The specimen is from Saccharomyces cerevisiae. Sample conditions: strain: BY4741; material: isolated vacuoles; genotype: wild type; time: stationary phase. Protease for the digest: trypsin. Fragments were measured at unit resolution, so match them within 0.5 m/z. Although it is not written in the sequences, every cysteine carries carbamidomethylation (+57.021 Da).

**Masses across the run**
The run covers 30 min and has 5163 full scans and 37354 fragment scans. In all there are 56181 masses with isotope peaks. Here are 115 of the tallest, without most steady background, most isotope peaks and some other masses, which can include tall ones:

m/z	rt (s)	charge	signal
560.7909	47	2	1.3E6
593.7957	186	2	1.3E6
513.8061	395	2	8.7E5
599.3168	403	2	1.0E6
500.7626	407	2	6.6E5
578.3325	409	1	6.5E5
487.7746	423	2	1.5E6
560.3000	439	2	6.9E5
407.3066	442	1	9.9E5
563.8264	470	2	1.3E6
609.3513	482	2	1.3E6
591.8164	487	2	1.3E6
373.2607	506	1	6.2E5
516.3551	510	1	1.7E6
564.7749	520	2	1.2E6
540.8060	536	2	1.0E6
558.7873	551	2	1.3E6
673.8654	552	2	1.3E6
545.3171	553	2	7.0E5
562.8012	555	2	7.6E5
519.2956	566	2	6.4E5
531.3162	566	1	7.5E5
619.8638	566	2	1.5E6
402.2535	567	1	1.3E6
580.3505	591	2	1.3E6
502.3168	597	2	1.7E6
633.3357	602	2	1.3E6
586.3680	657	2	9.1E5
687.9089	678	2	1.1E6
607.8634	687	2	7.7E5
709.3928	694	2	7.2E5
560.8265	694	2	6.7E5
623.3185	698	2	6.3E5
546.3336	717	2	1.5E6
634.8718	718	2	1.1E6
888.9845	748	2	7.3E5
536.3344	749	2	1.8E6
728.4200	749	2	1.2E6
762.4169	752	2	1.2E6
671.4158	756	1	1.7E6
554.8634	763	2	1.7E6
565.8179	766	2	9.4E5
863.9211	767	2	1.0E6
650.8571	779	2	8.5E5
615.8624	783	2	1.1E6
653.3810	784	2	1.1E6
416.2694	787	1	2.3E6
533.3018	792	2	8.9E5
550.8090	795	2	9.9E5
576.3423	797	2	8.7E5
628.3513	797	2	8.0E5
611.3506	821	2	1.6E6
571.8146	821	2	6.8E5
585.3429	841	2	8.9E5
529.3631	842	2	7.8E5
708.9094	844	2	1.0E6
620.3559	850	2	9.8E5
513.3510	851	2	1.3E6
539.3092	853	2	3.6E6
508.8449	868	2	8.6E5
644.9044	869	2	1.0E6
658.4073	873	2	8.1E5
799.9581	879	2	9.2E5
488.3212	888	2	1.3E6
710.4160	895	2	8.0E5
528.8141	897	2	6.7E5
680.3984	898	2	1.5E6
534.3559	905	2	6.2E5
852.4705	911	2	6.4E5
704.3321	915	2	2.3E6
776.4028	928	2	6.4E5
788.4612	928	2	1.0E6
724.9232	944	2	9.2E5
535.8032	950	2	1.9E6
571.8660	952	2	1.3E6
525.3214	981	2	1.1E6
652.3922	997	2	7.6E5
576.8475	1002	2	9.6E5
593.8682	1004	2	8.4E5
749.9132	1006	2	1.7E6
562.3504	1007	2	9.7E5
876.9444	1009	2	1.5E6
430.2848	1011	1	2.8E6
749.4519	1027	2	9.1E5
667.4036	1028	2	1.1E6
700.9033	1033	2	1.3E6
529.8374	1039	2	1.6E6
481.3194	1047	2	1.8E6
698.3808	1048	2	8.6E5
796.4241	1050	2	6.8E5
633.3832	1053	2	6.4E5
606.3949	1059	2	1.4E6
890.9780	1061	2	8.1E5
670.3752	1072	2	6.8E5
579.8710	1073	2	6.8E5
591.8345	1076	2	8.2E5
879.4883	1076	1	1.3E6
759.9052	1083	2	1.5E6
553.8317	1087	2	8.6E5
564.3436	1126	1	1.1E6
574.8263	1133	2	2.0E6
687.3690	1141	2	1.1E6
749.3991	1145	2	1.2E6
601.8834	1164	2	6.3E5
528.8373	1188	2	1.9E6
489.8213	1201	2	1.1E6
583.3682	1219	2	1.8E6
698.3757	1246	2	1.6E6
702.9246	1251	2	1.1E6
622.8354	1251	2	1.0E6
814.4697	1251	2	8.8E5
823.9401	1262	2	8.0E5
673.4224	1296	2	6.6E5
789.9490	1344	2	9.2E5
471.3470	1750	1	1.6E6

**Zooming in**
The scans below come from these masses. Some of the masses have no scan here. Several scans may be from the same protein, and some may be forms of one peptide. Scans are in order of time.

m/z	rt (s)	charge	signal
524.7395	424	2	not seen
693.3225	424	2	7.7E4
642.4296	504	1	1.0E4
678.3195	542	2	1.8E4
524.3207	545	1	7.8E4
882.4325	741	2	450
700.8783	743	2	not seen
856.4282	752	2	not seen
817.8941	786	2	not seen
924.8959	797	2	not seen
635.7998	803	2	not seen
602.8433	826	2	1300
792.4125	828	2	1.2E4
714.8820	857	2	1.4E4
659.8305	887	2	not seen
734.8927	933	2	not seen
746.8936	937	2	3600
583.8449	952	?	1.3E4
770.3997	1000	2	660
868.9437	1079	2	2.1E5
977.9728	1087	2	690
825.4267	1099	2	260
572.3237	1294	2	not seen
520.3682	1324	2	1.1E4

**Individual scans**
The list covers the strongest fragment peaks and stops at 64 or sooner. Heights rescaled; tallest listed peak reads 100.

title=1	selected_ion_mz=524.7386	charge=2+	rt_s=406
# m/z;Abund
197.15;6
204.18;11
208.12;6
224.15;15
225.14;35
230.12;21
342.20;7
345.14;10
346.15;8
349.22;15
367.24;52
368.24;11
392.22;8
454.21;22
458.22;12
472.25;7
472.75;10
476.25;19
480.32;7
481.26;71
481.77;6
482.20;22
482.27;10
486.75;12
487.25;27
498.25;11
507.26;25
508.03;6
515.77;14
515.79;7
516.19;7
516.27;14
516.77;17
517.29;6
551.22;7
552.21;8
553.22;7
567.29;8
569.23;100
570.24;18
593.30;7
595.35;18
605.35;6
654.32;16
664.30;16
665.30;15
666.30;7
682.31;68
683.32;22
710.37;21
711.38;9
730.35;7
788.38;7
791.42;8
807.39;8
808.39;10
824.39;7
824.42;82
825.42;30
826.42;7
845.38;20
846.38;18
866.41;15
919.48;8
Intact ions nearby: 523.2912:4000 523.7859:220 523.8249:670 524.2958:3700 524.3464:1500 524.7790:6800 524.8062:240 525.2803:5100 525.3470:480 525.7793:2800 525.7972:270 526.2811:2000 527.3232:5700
Ions assigned:
y2 +GK 204.18
y3 +Y 367.24
y4 +L 480.32
y5 +D 595.35
y6 +D 710.37
y7 +N 824.42
y8++ +H 481.26
b2 +SH 225.14
b4 +ND 454.21
b5 +D 569.23
b6 +L 682.31
b7 +Y 845.38
y3-H2O 349.22
y7-NH3 807.39
y8-H2O++ 472.25
b2-NH3 208.12
b5-H2O 551.22
b5-NH3 552.21
b6-H2O 664.30
a2 197.15
a6 654.32
parent-H2O++ 515.77
y3 13C 368.24
b5 13C 570.24
b6 13C 683.32
y6 13C 711.38
y7 13C 825.42
Best hit: SHNDDLYGK
P(correct): 99%
Competing matches: n/a

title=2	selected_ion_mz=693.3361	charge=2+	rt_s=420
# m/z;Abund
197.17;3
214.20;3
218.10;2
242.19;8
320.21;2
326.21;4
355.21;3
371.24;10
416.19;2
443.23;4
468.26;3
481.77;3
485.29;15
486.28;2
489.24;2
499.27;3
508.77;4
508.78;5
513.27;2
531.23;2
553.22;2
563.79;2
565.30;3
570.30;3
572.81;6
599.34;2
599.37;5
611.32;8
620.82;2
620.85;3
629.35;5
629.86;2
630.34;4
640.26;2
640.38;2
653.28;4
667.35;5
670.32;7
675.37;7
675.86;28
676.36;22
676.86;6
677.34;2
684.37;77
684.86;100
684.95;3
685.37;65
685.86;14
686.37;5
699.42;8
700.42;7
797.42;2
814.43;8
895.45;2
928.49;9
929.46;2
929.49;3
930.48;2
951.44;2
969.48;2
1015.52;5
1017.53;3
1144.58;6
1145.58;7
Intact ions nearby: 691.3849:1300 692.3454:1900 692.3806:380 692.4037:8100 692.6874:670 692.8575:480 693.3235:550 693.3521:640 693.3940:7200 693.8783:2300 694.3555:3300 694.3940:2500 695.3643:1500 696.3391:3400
Ions assigned:
y4 485.29
y6 +TI 699.42
y7 +D 814.43
y8 +N 928.49
y10 +ES 1144.58
y10++ 572.81
y11++ +L 629.35
b2 +QL 242.19
y4-NH3 468.26
y7-NH3 797.42
b6-NH3 670.32
b11-H2O++ 611.32
a2 214.20
b3 or y3 371.24
parent-H2O++ 684.37
y4 13C 486.28
y8 13C 929.46
Best hit: QLESNDTINHSK
P(correct): 99%
Competing matches: n/a

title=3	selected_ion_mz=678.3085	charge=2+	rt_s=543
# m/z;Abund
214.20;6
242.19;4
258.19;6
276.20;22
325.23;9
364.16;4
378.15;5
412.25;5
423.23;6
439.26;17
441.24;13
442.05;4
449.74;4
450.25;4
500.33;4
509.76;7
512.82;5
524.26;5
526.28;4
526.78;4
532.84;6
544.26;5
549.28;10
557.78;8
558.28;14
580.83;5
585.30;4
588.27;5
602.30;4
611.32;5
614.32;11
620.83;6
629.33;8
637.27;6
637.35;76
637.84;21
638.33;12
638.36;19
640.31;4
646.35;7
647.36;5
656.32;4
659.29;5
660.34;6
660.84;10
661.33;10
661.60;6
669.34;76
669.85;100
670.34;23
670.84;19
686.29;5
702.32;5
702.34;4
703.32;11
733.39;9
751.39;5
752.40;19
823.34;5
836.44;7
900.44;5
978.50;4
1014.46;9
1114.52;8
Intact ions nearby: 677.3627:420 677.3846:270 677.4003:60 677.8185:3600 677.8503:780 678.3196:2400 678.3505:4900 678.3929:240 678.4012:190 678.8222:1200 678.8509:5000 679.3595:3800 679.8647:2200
Ions assigned:
y2 +EK 276.20
y3 +Y 439.26
y5 +PT 637.35
y6 +N 751.39
y7++ +M[Oxidation] 449.74
y9 +TD 1114.52
y9++ 557.78
y10++ +L 614.32
b2 +QL 242.19
y2-H2O 258.19
y6-H2O 733.39
b3-H2O 325.23
b4-NH3 441.24
b5-NH3 588.27
b6-NH3 702.32
b8-NH3 900.44
a2 214.20
parent-H2O++ 669.34
b4-NH3 13C 442.05
Best hit: QLTDM[Oxidation]NPTYEK
P(correct): 99%
Competing matches: n/a

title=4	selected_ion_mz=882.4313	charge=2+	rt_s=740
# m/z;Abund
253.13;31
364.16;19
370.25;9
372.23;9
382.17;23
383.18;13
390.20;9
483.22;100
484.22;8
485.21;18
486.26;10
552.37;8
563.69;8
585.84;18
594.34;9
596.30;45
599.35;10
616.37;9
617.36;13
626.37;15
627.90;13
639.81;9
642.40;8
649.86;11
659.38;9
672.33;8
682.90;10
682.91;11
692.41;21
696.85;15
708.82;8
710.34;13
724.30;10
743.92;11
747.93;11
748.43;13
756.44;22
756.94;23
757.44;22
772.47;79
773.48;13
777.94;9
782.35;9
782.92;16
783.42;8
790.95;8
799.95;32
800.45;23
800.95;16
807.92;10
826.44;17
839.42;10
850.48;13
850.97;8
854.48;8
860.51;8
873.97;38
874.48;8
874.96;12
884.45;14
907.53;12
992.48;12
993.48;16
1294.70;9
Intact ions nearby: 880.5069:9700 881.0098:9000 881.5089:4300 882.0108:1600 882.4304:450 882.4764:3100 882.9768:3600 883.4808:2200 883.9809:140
Ions assigned:
y2 +SM[Oxidation] 253.13
y3 +E 382.17
y4 +T 483.22
y5 +I 596.30
y6 +N 710.34
y9 +PNA 992.48
b6 616.37
b7 +R 772.47
b14++ 756.44
b15++ +S 799.95
y3-H2O 364.16
b5-H2O 485.21
b6-NH3 599.35
b15-H2O++ 790.95
y4 13C 484.22
b7 13C 773.48
Best hit: LSSSQLRPNANITESM[Oxidation]
P(correct): 99%
Competing matches: n/a

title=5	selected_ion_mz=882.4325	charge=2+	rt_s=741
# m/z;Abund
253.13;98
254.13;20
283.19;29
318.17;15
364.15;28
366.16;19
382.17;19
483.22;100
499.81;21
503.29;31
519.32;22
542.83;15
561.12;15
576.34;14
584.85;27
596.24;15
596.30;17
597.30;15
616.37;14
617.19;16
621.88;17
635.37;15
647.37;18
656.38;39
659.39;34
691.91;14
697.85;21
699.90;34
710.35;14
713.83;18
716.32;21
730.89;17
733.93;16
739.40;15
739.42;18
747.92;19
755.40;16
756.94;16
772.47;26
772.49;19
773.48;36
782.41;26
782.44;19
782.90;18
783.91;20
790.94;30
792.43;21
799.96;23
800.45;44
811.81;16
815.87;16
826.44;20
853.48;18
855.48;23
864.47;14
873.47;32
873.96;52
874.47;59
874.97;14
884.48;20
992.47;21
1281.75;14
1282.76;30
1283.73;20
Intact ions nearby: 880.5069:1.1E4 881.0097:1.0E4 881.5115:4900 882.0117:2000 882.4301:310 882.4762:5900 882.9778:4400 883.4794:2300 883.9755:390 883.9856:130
The same precursor as scan 4 and at about the same time. The peaks in common include scan 4's b6, b7, y2, y3, y4, y5, y6 and y9.
Ions assigned:
y2 +SM[Oxidation] 253.13
y3 +E 382.17
y4 +T 483.22
y5 +I 596.30
y6 +N 710.35
y9 +PNA 992.47
y14++ 782.41
b5 503.29
b6 +L 616.37
b7 +R 772.47
b12 1281.75
y3-H2O 364.15
b7-NH3 755.40
parent-H2O++ 873.47
Best hit: LSSSQLRPNANITESM[Oxidation]
P(correct): 99%
Competing matches: n/a

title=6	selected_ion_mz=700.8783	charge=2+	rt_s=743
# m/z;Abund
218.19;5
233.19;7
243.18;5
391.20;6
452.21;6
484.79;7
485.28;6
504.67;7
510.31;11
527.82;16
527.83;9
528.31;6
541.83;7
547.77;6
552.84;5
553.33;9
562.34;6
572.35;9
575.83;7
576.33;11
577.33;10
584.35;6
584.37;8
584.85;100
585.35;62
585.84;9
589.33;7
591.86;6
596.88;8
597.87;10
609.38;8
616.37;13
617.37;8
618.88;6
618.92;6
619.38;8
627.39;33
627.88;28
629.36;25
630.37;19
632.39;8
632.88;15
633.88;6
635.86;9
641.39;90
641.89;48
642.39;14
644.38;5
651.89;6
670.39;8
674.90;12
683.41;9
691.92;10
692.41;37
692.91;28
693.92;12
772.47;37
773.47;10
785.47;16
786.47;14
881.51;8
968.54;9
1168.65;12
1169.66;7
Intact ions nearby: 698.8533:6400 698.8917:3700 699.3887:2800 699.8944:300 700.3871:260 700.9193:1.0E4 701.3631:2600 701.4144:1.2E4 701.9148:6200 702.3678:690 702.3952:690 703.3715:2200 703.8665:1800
Compared with scan 4, this peptide measures about 363.11 Da lighter. Shared peaks include that scan's b6 and b7. Moved by the same mass: scan 4's y5 to 233.19 (y2 here), y9 to 629.36 (y6 here).
Ions assigned:
y2 +IT 233.19
y6 629.36
y7 +R 785.47
y12++ 644.38
b6 616.37
b7 +R 772.47
b10++ +PNA 527.82
b11 +N 1168.65
b11++ 584.85
b12++ +I 641.39
y8-NH3 881.51
y11-H2O++ 591.86
b5-H2O 485.28
parent-H2O++ 691.92
b7 13C 773.47
b11 13C 1169.66
Best hit: LSSSQLRPNANIT
P(correct): 99%
Competing matches: n/a

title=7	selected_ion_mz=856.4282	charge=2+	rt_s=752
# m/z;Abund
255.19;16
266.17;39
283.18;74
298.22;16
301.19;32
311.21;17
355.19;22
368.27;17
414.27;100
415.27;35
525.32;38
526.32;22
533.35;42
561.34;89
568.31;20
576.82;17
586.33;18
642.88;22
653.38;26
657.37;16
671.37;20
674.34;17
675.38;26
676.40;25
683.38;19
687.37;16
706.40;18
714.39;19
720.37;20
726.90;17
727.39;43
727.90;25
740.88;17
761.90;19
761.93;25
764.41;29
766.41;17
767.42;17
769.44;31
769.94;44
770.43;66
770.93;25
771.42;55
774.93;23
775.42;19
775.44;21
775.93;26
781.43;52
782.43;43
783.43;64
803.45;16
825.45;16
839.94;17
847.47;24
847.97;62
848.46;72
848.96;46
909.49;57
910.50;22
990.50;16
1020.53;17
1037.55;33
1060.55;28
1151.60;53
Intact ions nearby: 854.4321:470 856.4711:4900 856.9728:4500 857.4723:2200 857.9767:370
Ions assigned:
y4 525.32
y5 +Q 653.38
y6 +Q 781.43
y7 +Q 909.49
y8 +Q 1037.55
y9 +N 1151.60
y11++ +LF 706.40
y12++ +Q 770.43
b3 +ATQ 301.19
b4 +L 414.27
b5 +F 561.34
b6 +N 675.38
b7 +Q 803.45
b12++ 726.90
b13++ +L 783.43
y6-NH3 764.41
y8-NH3 1020.53
b3-H2O 283.18
b6-H2O 657.37
a5 533.35
parent-H2O++ 847.47
b4 13C 415.27
y7 13C 910.50
Best hit: ATQLFNQQQQHQLQ
P(correct): 99%
Competing matches: n/a

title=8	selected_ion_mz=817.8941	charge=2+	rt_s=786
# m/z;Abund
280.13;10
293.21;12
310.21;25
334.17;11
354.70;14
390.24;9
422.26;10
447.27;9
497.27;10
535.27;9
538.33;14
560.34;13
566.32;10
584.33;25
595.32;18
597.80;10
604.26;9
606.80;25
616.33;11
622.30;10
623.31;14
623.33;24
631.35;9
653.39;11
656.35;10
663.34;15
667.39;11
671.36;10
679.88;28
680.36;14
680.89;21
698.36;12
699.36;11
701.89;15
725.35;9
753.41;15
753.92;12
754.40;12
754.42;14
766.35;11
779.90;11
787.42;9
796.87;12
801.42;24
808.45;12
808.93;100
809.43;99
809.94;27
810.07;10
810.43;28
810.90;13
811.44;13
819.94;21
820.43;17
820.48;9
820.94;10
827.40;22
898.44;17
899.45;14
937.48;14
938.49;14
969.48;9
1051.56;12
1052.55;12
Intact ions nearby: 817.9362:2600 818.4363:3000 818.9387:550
Ions assigned:
y2 +YK 310.21
y4 +DI 538.33
y7 +AAQ 808.45
y8 +E 937.48
y9 +N 1051.56
y11++ +GH 623.33
y12++ +L 679.88
y13++ +F 753.41
b3 +EFL 390.24
b4 +G 447.27
b5 +H 584.33
b6 +N 698.36
b7 +E 827.40
b8 +A 898.44
b9 +A 969.48
y2-NH3 293.21
b5-H2O 566.32
b6-H2O 680.36
parent-H2O++ 808.93
Best hit: EFLGHNEAAQDIYK
P(correct): 99%
Competing matches: n/a

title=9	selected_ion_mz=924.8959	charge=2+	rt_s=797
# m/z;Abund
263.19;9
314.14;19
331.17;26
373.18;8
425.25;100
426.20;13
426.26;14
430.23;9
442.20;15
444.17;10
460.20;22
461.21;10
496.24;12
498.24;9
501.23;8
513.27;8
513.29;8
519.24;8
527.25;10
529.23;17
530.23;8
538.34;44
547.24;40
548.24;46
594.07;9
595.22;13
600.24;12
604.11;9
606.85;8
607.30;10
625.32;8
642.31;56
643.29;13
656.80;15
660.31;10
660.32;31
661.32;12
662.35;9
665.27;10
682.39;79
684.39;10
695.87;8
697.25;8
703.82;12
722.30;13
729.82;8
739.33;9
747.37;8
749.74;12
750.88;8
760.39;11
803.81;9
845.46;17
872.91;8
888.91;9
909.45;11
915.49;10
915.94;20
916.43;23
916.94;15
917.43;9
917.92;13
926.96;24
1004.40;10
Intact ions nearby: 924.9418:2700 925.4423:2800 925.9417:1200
Ions assigned:
y3 +YSR 425.25
y4 +I 538.34
y5 +S 625.32
y6 +G 682.39
y7 +Y 845.46
b3 +SQD 331.17
b4 +E 460.20
b5 +S 547.24
b6 +I 660.32
b9 +NDD 1004.40
b3-NH3 314.14
b4-H2O 442.20
b5-H2O 529.23
b6-H2O 642.31
a5 519.24
parent-H2O++ 915.94
y3 13C 426.20
b6 13C 661.32
Best hit: SQDESINDDYGSIYSR
P(correct): 99%
Competing matches: n/a

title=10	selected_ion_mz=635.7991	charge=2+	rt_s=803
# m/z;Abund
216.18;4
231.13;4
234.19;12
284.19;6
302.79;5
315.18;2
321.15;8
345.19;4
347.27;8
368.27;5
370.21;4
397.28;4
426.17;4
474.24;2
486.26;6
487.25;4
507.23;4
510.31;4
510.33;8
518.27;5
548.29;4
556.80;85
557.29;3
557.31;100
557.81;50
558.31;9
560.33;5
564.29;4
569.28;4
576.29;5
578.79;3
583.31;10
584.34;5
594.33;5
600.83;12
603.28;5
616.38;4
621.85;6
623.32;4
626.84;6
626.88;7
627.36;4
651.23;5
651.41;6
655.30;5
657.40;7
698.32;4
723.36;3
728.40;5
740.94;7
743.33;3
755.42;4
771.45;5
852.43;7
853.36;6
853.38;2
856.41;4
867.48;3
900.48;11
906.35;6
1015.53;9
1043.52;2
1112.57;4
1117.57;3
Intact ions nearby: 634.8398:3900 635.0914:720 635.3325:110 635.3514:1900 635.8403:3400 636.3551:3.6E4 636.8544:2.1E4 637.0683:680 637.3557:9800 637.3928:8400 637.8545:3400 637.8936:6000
Ions assigned:
y2 +SK 234.19
y3 +I 347.27
y4 +Y 510.33
y5 +F 657.40
y7 +DQ 900.48
y8 +D 1015.53
y9 +P 1112.57
y9++ 556.80
b5 486.26
y2-H2O 216.18
b7-H2O 743.33
b8-H2O 906.35
parent-H2O++ 626.84
Best hit: ASPDDQFYISK
P(correct): 99%
Competing matches: n/a

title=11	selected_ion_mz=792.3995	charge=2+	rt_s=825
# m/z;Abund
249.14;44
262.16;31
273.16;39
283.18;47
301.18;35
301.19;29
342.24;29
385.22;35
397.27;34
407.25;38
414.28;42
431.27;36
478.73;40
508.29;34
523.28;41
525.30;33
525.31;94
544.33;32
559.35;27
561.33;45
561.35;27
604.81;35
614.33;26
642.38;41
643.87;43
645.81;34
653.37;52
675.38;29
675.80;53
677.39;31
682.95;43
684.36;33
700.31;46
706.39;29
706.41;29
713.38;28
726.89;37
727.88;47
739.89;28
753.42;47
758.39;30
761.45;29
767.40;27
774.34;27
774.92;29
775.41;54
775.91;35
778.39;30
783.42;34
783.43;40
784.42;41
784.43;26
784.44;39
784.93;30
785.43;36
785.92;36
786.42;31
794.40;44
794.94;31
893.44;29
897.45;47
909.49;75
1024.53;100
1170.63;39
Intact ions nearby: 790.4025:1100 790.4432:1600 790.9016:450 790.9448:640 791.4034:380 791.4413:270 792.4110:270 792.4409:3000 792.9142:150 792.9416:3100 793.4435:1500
Compared with scan 7, this peptide measures about 128.06 Da lighter. Shared peaks include scan 7's b3, b4, b5 and b6. Shifted by that mass, divided by the ion's charge: that scan's y4 to 397.27 (y3 here), y5 to 525.31 (y4 here), y6 to 653.37 (y5 here), y8 to 909.49 (y7 here), y11++ to 642.38 (y10++ here).
Ions assigned:
y3 +HQL 397.27
y4 +Q 525.31
y5 +Q 653.37
y7 +QQ 909.49
y9 +FN 1170.63
y10++ +L 642.38
y11++ +Q 706.39
b3 +ATQ 301.18
b4 +L 414.28
b5 +F 561.33
b6 +N 675.38
b3-H2O 283.18
b5-NH3 544.33
a3 273.16
parent-H2O++ 783.43
Best hit: ATQLFNQQQQHQL
P(correct): 99%
Competing matches: n/a

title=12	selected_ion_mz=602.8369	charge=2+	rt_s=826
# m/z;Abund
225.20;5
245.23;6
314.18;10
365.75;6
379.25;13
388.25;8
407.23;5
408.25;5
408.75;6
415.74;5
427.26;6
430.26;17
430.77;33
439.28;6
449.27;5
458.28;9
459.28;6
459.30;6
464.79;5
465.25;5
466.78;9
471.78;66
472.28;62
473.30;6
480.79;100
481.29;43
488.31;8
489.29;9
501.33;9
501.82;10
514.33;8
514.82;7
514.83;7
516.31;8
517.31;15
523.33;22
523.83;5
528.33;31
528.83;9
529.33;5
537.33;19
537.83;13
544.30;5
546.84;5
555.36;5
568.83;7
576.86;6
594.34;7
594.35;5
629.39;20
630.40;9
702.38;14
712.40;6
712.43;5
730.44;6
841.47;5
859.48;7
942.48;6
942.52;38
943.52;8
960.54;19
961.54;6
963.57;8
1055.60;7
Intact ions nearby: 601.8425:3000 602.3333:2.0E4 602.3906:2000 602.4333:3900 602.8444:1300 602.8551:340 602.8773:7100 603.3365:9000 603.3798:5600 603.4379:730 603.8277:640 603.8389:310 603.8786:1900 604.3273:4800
Ions assigned:
y2 +IL 245.23
y8 963.57
b3 +IQH 379.25
b4 +H 516.31
b5 +I 629.39
b6 +T 730.44
b7 +E 859.48
b7++ 430.26
b8 +T 960.54
b8++ 480.79
y4-NH3 458.28
b2-NH3 225.20
b6-H2O 712.40
b7-H2O 841.47
b8-H2O 942.52
b9-H2O 1055.60
a4 488.31
a6 702.38
b9++ or y9-H2O++ 537.33
b5 13C 630.40
b8 13C 961.54
Best hit: IQHHITETIL
P(correct): 99%
Competing matches: n/a

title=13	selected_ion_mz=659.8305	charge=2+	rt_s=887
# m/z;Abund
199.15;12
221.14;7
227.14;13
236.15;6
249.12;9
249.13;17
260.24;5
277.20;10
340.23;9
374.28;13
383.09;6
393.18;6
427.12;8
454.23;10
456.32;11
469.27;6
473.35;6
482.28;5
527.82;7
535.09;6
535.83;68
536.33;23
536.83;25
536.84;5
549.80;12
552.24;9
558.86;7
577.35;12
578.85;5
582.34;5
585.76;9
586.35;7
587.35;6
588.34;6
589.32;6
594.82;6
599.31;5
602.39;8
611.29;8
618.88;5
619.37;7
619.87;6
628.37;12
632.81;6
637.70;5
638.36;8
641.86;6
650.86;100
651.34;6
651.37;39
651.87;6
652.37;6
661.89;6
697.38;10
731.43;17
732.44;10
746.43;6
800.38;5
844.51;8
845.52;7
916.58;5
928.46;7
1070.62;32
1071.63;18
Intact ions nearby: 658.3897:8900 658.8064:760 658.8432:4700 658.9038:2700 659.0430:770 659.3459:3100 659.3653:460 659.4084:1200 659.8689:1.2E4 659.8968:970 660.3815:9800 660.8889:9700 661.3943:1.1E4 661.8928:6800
Ions assigned:
y2 +LK 260.24
y3 +N 374.28
y4 +V 473.35
y5 +E 602.39
y6 +E 731.43
y7 +L 844.51
y9 +PE 1070.62
y9++ 535.83
y10++ +T 586.35
b2 +M[Oxidation]T 249.13
b5 +PEL 588.34
y4-NH3 456.32
y10-H2O++ 577.35
a2 221.14
parent-H2O++ 650.86
y6 13C 732.44
y9 13C 1071.63
Best hit: M[Oxidation]TPELEEVNLK
P(correct): 99%
Competing matches: n/a

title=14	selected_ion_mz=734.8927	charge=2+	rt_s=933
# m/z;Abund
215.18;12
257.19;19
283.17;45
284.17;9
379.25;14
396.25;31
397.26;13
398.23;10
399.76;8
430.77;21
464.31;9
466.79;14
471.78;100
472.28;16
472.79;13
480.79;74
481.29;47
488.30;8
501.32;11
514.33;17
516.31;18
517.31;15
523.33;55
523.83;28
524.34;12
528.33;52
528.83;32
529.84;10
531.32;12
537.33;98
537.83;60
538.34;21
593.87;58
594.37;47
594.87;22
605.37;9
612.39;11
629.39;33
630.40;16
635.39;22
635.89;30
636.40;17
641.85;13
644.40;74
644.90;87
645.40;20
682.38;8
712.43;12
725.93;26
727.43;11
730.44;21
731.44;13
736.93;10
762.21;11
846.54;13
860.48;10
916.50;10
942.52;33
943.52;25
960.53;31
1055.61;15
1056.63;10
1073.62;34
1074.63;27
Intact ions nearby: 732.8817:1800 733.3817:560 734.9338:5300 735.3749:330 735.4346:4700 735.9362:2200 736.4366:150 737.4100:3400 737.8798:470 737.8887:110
Relative to scan 12, the neutral mass is about 264.11 Da heavier. Recurring here: that scan's b3, b4, b5, b6, b8 and b8++.
Ions assigned:
y2 +TY 283.17
y3 +L 396.25
b3 +IQH 379.25
b4 +H 516.31
b5 +I 629.39
b6 +T 730.44
b8 +ET 960.53
b8++ 480.79
b9 +I 1073.62
b10++ +L 593.87
b11++ +T 644.40
b5-NH3 612.39
b6-H2O 712.43
b8-H2O 942.52
b9-H2O 1055.61
a4 488.30
parent-H2O++ 725.93
b5 13C 630.40
b6 13C 731.44
b9 13C 1074.63
Best hit: IQHHITETILTY
P(correct): 99%
Competing matches: n/a

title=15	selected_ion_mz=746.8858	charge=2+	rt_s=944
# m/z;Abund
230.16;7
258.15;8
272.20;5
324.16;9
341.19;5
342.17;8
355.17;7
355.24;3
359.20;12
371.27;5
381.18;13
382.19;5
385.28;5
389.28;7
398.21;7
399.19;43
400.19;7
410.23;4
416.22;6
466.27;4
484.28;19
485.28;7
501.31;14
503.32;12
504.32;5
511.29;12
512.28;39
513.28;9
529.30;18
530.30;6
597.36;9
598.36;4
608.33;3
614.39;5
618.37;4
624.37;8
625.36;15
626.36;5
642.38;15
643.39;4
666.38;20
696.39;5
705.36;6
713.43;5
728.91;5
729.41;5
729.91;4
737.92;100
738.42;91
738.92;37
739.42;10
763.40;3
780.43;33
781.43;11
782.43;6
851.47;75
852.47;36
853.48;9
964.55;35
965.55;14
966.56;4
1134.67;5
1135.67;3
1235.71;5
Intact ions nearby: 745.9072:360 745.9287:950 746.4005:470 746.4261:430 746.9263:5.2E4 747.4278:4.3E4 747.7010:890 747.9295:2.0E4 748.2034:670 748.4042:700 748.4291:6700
Ions assigned:
y3 +ELK 389.28
y4 +N 503.32
y5 +Y 666.38
y6 +N 780.43
y7 +A 851.47
y8 +I 964.55
y10 +GL 1134.67
y11 +T 1235.71
y11++ 618.37
b2 +QE 258.15
b3 +T 359.20
b4 +G 416.22
b5 +L 529.30
b6 +I 642.38
b7 +A 713.43
y3-H2O 371.27
y6-NH3 763.40
b3-H2O 341.19
b3-NH3 342.17
b4-H2O 398.21
b4-NH3 399.19
b5-H2O 511.29
b5-NH3 512.28
b6-H2O 624.37
b6-NH3 625.36
b7-NH3 696.39
a2 230.16
a5 501.31
a6 614.39
parent-H2O++ 737.92
b4-NH3 13C 400.19
y4 13C 504.32
b5-NH3 13C 513.28
b5 13C 530.30
b6-NH3 13C 626.36
b6 13C 643.39
y6 13C 781.43
y7 13C 852.47
y8 13C 965.55
y10 13C 1135.67
Best hit: QETGLIANYNELK
P(correct): 99%
Competing matches: n/a

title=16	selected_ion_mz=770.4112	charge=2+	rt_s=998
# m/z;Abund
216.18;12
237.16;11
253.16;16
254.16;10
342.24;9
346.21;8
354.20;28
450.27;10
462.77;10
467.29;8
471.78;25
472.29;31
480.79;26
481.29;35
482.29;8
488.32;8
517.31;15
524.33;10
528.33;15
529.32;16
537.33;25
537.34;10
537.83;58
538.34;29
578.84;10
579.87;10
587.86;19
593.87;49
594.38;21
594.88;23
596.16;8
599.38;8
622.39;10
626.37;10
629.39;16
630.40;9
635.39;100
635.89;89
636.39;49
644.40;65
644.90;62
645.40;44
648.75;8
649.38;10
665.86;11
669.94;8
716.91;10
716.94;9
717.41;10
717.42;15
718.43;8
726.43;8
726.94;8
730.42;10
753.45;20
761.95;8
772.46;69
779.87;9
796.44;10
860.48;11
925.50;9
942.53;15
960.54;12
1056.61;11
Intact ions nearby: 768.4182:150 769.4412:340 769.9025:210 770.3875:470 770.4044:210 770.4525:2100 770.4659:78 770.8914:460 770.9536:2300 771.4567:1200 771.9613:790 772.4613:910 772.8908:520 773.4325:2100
Against scan 14, the neutral mass is about 71.04 Da heavier. Shared peaks include that scan's b5, b6, b8, b10++ and b11++. Moved by the same mass: that scan's y2 to 354.20 (y3 here), y3 to 467.29 (y4 here).
Ions assigned:
y2 +YA 253.16
y3 +T 354.20
y4 +L 467.29
b5 629.39
b6 +T 730.42
b8 +ET 960.54
b10++ +IL 593.87
b11++ +T 644.40
b8-H2O 942.53
b9-NH3 1056.61
a4 488.32
Best hit: IQHHITETILTYA
P(correct): 99%
Competing matches: n/a

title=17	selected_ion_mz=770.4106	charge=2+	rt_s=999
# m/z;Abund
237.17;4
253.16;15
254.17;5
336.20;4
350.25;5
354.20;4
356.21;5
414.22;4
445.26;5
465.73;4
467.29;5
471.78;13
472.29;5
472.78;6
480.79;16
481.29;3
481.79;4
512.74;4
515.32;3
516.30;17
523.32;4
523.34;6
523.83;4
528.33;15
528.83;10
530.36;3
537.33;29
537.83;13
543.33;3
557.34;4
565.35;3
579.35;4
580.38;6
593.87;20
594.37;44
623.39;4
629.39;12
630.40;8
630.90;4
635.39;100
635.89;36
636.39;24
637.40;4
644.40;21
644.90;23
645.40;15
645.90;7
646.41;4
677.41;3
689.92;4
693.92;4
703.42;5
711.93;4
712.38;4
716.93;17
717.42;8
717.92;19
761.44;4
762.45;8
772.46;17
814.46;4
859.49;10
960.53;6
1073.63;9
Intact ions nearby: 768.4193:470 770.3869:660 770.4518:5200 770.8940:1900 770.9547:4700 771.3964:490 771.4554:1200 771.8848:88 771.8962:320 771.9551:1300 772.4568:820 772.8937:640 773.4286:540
The same precursor as scan 16 and at about the same time. Shared peaks include scan 16's b5, b8, b10++, b11++, y2, y3 and y4.
Ions assigned:
y2 +YA 253.16
y3 +T 354.20
y4 +L 467.29
y5 +I 580.38
b4 516.30
b5 +I 629.39
b7 +TE 859.49
b8 +T 960.53
b8++ 480.79
b9 +I 1073.63
b9++ 537.33
b10++ +L 593.87
b11++ +T 644.40
y3-H2O 336.20
b6-H2O 712.38
b11-H2O++ 635.39
parent-H2O++ 761.44
Best hit: IQHHITETILTYA
P(correct): 99%
Competing matches: n/a

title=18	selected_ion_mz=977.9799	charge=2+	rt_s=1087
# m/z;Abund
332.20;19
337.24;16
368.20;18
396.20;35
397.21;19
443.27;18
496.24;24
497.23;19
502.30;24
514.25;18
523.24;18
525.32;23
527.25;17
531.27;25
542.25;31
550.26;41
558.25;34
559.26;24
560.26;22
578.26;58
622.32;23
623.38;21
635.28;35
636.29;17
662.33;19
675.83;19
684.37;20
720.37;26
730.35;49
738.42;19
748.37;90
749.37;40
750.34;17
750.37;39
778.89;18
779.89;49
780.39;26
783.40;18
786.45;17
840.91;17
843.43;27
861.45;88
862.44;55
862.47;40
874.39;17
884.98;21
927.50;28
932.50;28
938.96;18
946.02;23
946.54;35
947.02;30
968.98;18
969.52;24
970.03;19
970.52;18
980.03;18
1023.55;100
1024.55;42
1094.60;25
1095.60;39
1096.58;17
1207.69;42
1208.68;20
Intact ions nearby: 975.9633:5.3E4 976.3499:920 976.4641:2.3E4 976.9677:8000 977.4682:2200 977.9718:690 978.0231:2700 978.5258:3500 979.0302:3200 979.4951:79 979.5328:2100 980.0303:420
Ions assigned:
y5 623.38
y6 +D 738.42
y9 +PST 1023.55
y10 +A 1094.60
y11 +I 1207.69
b7 578.26
b8 +G 635.28
b9 +I 748.37
b10 +I 861.45
b11 +A 932.50
b9-H2O 730.35
b10-H2O 843.43
a7 550.26
a9 or y6-H2O 720.37
parent-H2O++ 968.98
b8 13C 636.29
b9 13C 749.37
b10 13C 862.44
y9 13C 1024.55
y11 13C 1208.68
Best hit: AM[Oxidation]SSGGAGIIAPSTDSLTFR
P(correct): 90%
Competing matches: n/a

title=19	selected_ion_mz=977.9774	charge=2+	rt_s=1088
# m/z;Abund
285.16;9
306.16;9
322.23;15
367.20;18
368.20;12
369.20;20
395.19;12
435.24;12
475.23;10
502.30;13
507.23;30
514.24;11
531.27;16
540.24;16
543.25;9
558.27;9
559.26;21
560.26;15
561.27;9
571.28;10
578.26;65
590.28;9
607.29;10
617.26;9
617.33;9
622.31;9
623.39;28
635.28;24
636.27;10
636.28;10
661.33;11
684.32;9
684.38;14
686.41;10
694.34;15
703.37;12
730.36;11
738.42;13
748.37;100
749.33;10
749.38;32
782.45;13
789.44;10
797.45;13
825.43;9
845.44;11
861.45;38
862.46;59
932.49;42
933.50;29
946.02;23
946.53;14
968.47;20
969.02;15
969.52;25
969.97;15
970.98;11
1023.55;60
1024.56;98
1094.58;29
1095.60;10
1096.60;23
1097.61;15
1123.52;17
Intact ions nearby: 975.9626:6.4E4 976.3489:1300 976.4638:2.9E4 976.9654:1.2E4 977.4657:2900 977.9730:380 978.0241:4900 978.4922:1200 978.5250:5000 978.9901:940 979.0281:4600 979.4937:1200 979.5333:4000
Same precursor as scan 18 and at about the same time. Recurring here: that scan's b8, b9, b10, b11, y5, y6, y9 and y10.
Ions assigned:
y2 +FR 322.23
y5 +SLT 623.39
y6 +D 738.42
y9 +PST 1023.55
y10 +A 1094.58
y17++ 825.43
b3 +AM[Oxidation]S 306.16
b6 +SGG 507.23
b7 +A 578.26
b8 +G 635.28
b9 +I 748.37
b10 +I 861.45
b11 +A 932.49
b8-H2O 617.33
b9-H2O 730.36
a8 607.29
parent-H2O++ 969.02
b8 13C 636.27
b9 13C 749.33
b11 13C 933.50
y10 13C 1095.60
Best hit: AM[Oxidation]SSGGAGIIAPSTDSLTFR
P(correct): 99%
Competing matches: n/a

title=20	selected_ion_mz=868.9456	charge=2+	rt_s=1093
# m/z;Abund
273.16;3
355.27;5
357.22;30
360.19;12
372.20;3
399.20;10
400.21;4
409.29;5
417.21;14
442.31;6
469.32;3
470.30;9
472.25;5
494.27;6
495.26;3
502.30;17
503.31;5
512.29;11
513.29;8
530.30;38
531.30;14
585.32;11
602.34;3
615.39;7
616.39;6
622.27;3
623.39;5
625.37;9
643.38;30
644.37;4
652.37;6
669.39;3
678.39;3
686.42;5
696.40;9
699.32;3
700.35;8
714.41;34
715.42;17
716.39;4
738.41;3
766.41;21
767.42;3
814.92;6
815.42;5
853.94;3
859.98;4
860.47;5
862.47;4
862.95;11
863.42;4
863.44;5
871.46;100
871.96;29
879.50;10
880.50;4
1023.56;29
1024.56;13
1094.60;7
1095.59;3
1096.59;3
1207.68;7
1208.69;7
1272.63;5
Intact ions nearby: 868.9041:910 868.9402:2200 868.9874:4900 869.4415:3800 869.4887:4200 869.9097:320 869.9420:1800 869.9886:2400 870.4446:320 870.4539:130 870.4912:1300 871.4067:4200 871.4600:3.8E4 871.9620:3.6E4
Compared with scan 19, the neutral mass is about 218.06 Da lighter. Recurring here: scan 19's y5, y6, y9 and y10. Moved by the same mass: scan 19's b7 to 360.19 (b5 here), b8 to 417.21 (b6 here), b9 to 530.30 (b7 here), b10 to 643.38 (b8 here), b11 to 714.41 (b9 here).
Ions assigned:
y5 623.39
y6 +D 738.41
y9 +PST 1023.56
y10 +A 1094.60
y11 +I 1207.68
b5 360.19
b6 +G 417.21
b7 +I 530.30
b8 +I 643.38
b9 +A 714.41
b6-H2O 399.20
b7-H2O 512.29
b8-H2O 625.37
b9-H2O 696.40
b13-H2O 1096.59
a7 502.30
a8 615.39
a9 686.42
parent-H2O++ 859.98
b7 13C 531.30
b8 13C 644.37
b9 13C 715.42
y9 13C 1024.56
y10 13C 1095.59
Best hit: SSGGAGIIAPSTDSLTFR
P(correct): 90%
Competing matches: n/a

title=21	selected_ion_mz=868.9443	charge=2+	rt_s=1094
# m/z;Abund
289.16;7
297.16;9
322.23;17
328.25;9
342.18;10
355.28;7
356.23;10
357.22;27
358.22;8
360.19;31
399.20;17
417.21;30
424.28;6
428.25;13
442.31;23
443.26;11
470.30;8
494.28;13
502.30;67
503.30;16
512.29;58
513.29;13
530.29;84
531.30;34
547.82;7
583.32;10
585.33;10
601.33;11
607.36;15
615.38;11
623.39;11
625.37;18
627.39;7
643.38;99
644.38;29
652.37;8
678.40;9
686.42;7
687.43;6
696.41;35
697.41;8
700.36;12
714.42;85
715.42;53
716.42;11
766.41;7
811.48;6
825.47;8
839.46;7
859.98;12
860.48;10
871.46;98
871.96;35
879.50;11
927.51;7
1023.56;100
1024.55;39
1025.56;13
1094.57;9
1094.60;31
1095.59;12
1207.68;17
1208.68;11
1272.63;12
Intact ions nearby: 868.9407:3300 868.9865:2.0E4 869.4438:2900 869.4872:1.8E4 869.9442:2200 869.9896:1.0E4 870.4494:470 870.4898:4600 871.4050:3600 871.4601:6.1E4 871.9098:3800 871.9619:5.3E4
The same precursor as scan 20 and at about the same time. Shared peaks include that scan's b6, b7, b8, b9, y5, y9, y10 and y11.
Ions assigned:
y2 +FR 322.23
y5 +SLT 623.39
y7 +TD 839.46
y9 +PS 1023.56
y10 +A 1094.60
y10++ 547.82
y11 +I 1207.68
y17++ 825.47
b4 289.16
b5 +A 360.19
b6 +G 417.21
b7 +I 530.29
b8 +I 643.38
b9 +A 714.42
b10 +P 811.48
b5-H2O 342.18
b6-H2O 399.20
b8-H2O 625.37
b9-H2O 696.41
a7 502.30
a8 615.38
a9 686.42
b7-H2O or y9++ 512.29
parent-H2O++ 859.98
b7 13C 531.30
b8 13C 644.38
y9 13C 1024.55
y10 13C 1095.59
y11 13C 1208.68
Best hit: SSGGAGIIAPSTDSLTFR
P(correct): 99%
Competing matches: n/a

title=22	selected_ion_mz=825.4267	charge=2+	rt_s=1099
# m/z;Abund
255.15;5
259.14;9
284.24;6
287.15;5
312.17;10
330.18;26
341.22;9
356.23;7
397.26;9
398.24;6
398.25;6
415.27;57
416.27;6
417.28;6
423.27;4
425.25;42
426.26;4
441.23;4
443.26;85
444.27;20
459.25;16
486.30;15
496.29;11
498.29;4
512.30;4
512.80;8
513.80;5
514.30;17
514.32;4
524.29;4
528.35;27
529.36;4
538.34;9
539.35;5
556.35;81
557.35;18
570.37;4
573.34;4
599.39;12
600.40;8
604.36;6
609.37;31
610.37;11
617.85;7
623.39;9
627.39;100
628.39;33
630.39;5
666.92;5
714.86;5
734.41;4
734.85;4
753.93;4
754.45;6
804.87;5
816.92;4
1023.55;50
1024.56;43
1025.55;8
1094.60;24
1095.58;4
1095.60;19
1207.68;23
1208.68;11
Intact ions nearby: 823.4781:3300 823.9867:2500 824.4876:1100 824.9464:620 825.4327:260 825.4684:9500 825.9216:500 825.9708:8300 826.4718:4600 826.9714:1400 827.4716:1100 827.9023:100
Compared with scan 21, this peptide measures about 87.04 Da lighter. The peaks in common include that scan's y5, y9, y10 and y11. Shifted by that mass: that scan's b6 to 330.18 (b5 here), b7 to 443.26 (b6 here), b8 to 556.35 (b7 here), b9 to 627.39 (b8 here).
Ions assigned:
y3 +TFR 423.27
y5 +SL 623.39
y9 1023.55
y9++ 512.30
y10 +A 1094.60
y11 +I 1207.68
y11++ 604.36
b5 330.18
b6 +I 443.26
b7 +I 556.35
b8 +A 627.39
b4-H2O 255.15
b5-H2O 312.17
b6-H2O 425.25
b7-H2O 538.34
b8-H2O 609.37
a6 415.27
a7 528.35
a8 599.39
b6 13C 444.27
b7 13C 557.35
b8-H2O 13C 610.37
b8 13C 628.39
y10 13C 1095.58
y11 13C 1208.68
Best hit: SGGAGIIAPSTDSLTFR
P(correct): 90%
Competing matches: n/a

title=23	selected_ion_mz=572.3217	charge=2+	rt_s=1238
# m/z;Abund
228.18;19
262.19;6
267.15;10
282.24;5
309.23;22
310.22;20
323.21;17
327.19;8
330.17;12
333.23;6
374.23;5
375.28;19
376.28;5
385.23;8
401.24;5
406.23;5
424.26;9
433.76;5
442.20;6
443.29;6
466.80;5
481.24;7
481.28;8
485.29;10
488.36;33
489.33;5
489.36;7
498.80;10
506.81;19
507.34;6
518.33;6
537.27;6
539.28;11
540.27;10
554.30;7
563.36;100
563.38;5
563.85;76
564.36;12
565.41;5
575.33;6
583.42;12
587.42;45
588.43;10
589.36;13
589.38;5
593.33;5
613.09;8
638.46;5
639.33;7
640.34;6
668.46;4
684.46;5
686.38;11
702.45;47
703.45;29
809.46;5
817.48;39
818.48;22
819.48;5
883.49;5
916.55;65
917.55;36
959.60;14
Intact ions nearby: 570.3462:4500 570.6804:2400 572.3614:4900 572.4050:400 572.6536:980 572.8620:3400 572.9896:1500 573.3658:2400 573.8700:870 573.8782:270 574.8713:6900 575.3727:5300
Ions assigned:
y3 +SRL 375.28
y4 +L 488.36
y5 +V 587.42
y6 +D 702.45
y7 +D 817.48
y8 +V 916.55
b2 +QV 228.18
b3 +V 327.19
b4 +D 442.20
b9++ 506.81
y6-H2O 684.46
b3-H2O 309.23
b4-H2O 424.26
b5-H2O 539.28
b6-NH3 639.33
parent-H2O++ 563.36
y3 13C 376.28
y4 13C 489.33
y5 13C 588.43
y7 13C 818.48
y8 13C 917.55
Best hit: QVVDDVLSRL
P(correct): 99%
Competing matches: n/a

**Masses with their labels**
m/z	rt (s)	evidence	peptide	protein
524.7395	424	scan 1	SHNDDLYGK	RPL1A
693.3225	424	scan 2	QLESNDTINHSK	VPS38
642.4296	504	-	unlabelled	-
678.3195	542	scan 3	QLTDM[Oxidation]NPTYEK	MPD1
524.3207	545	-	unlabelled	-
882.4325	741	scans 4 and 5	LSSSQLRPNANITESM[Oxidation]	PHO91
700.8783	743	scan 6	LSSSQLRPNANIT	PHO91
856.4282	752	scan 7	ATQLFNQQQQHQLQ	PHO91
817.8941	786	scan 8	EFLGHNEAAQDIYK	LYS12
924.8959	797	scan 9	SQDESINDDYGSIYSR	VPS38
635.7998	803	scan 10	ASPDDQFYISK	PHO91
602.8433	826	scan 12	IQHHITETIL	PHO91
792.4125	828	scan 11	ATQLFNQQQQHQL	PHO91
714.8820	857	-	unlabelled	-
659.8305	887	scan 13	M[Oxidation]TPELEEVNLK	PBR1
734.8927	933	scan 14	IQHHITETILTY	PHO91
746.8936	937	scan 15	QETGLIANYNELK	PHO91
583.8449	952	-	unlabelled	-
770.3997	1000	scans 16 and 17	IQHHITETILTYA	PHO91
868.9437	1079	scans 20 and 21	SSGGAGIIAPSTDSLTFR	PHO91
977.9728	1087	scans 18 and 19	AM[Oxidation]SSGGAGIIAPSTDSLTFR	PHO91
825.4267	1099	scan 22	SGGAGIIAPSTDSLTFR	PHO91
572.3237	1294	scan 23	QVVDDVLSRL	LYS12
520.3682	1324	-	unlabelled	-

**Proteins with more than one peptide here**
- Scans 2 and 9: 2 peptides of Vacuolar protein sorting-associated protein 38 (VPS38, Q05919). These scans cover residues 251-262 and 269-284 of its 439 residues.
- Scans 4, 5, 6, 7, 10, 11, 12, 14, 15, 16, 17, 18, 19, 20, 21 and 22: 12 peptides of Low-affinity phosphate transporter PHO91 (PHO91, P27514). These scans cover residues 62-72, 91-103, 115-128, 273-285 and 374-409 of its 894 residues.
- Scans 8 and 23: 2 peptides of Homoisocitrate dehydrogenase, mitochondrial (LYS12, P40495). These scans cover residues 325-338 and 362-371 of its 371 residues.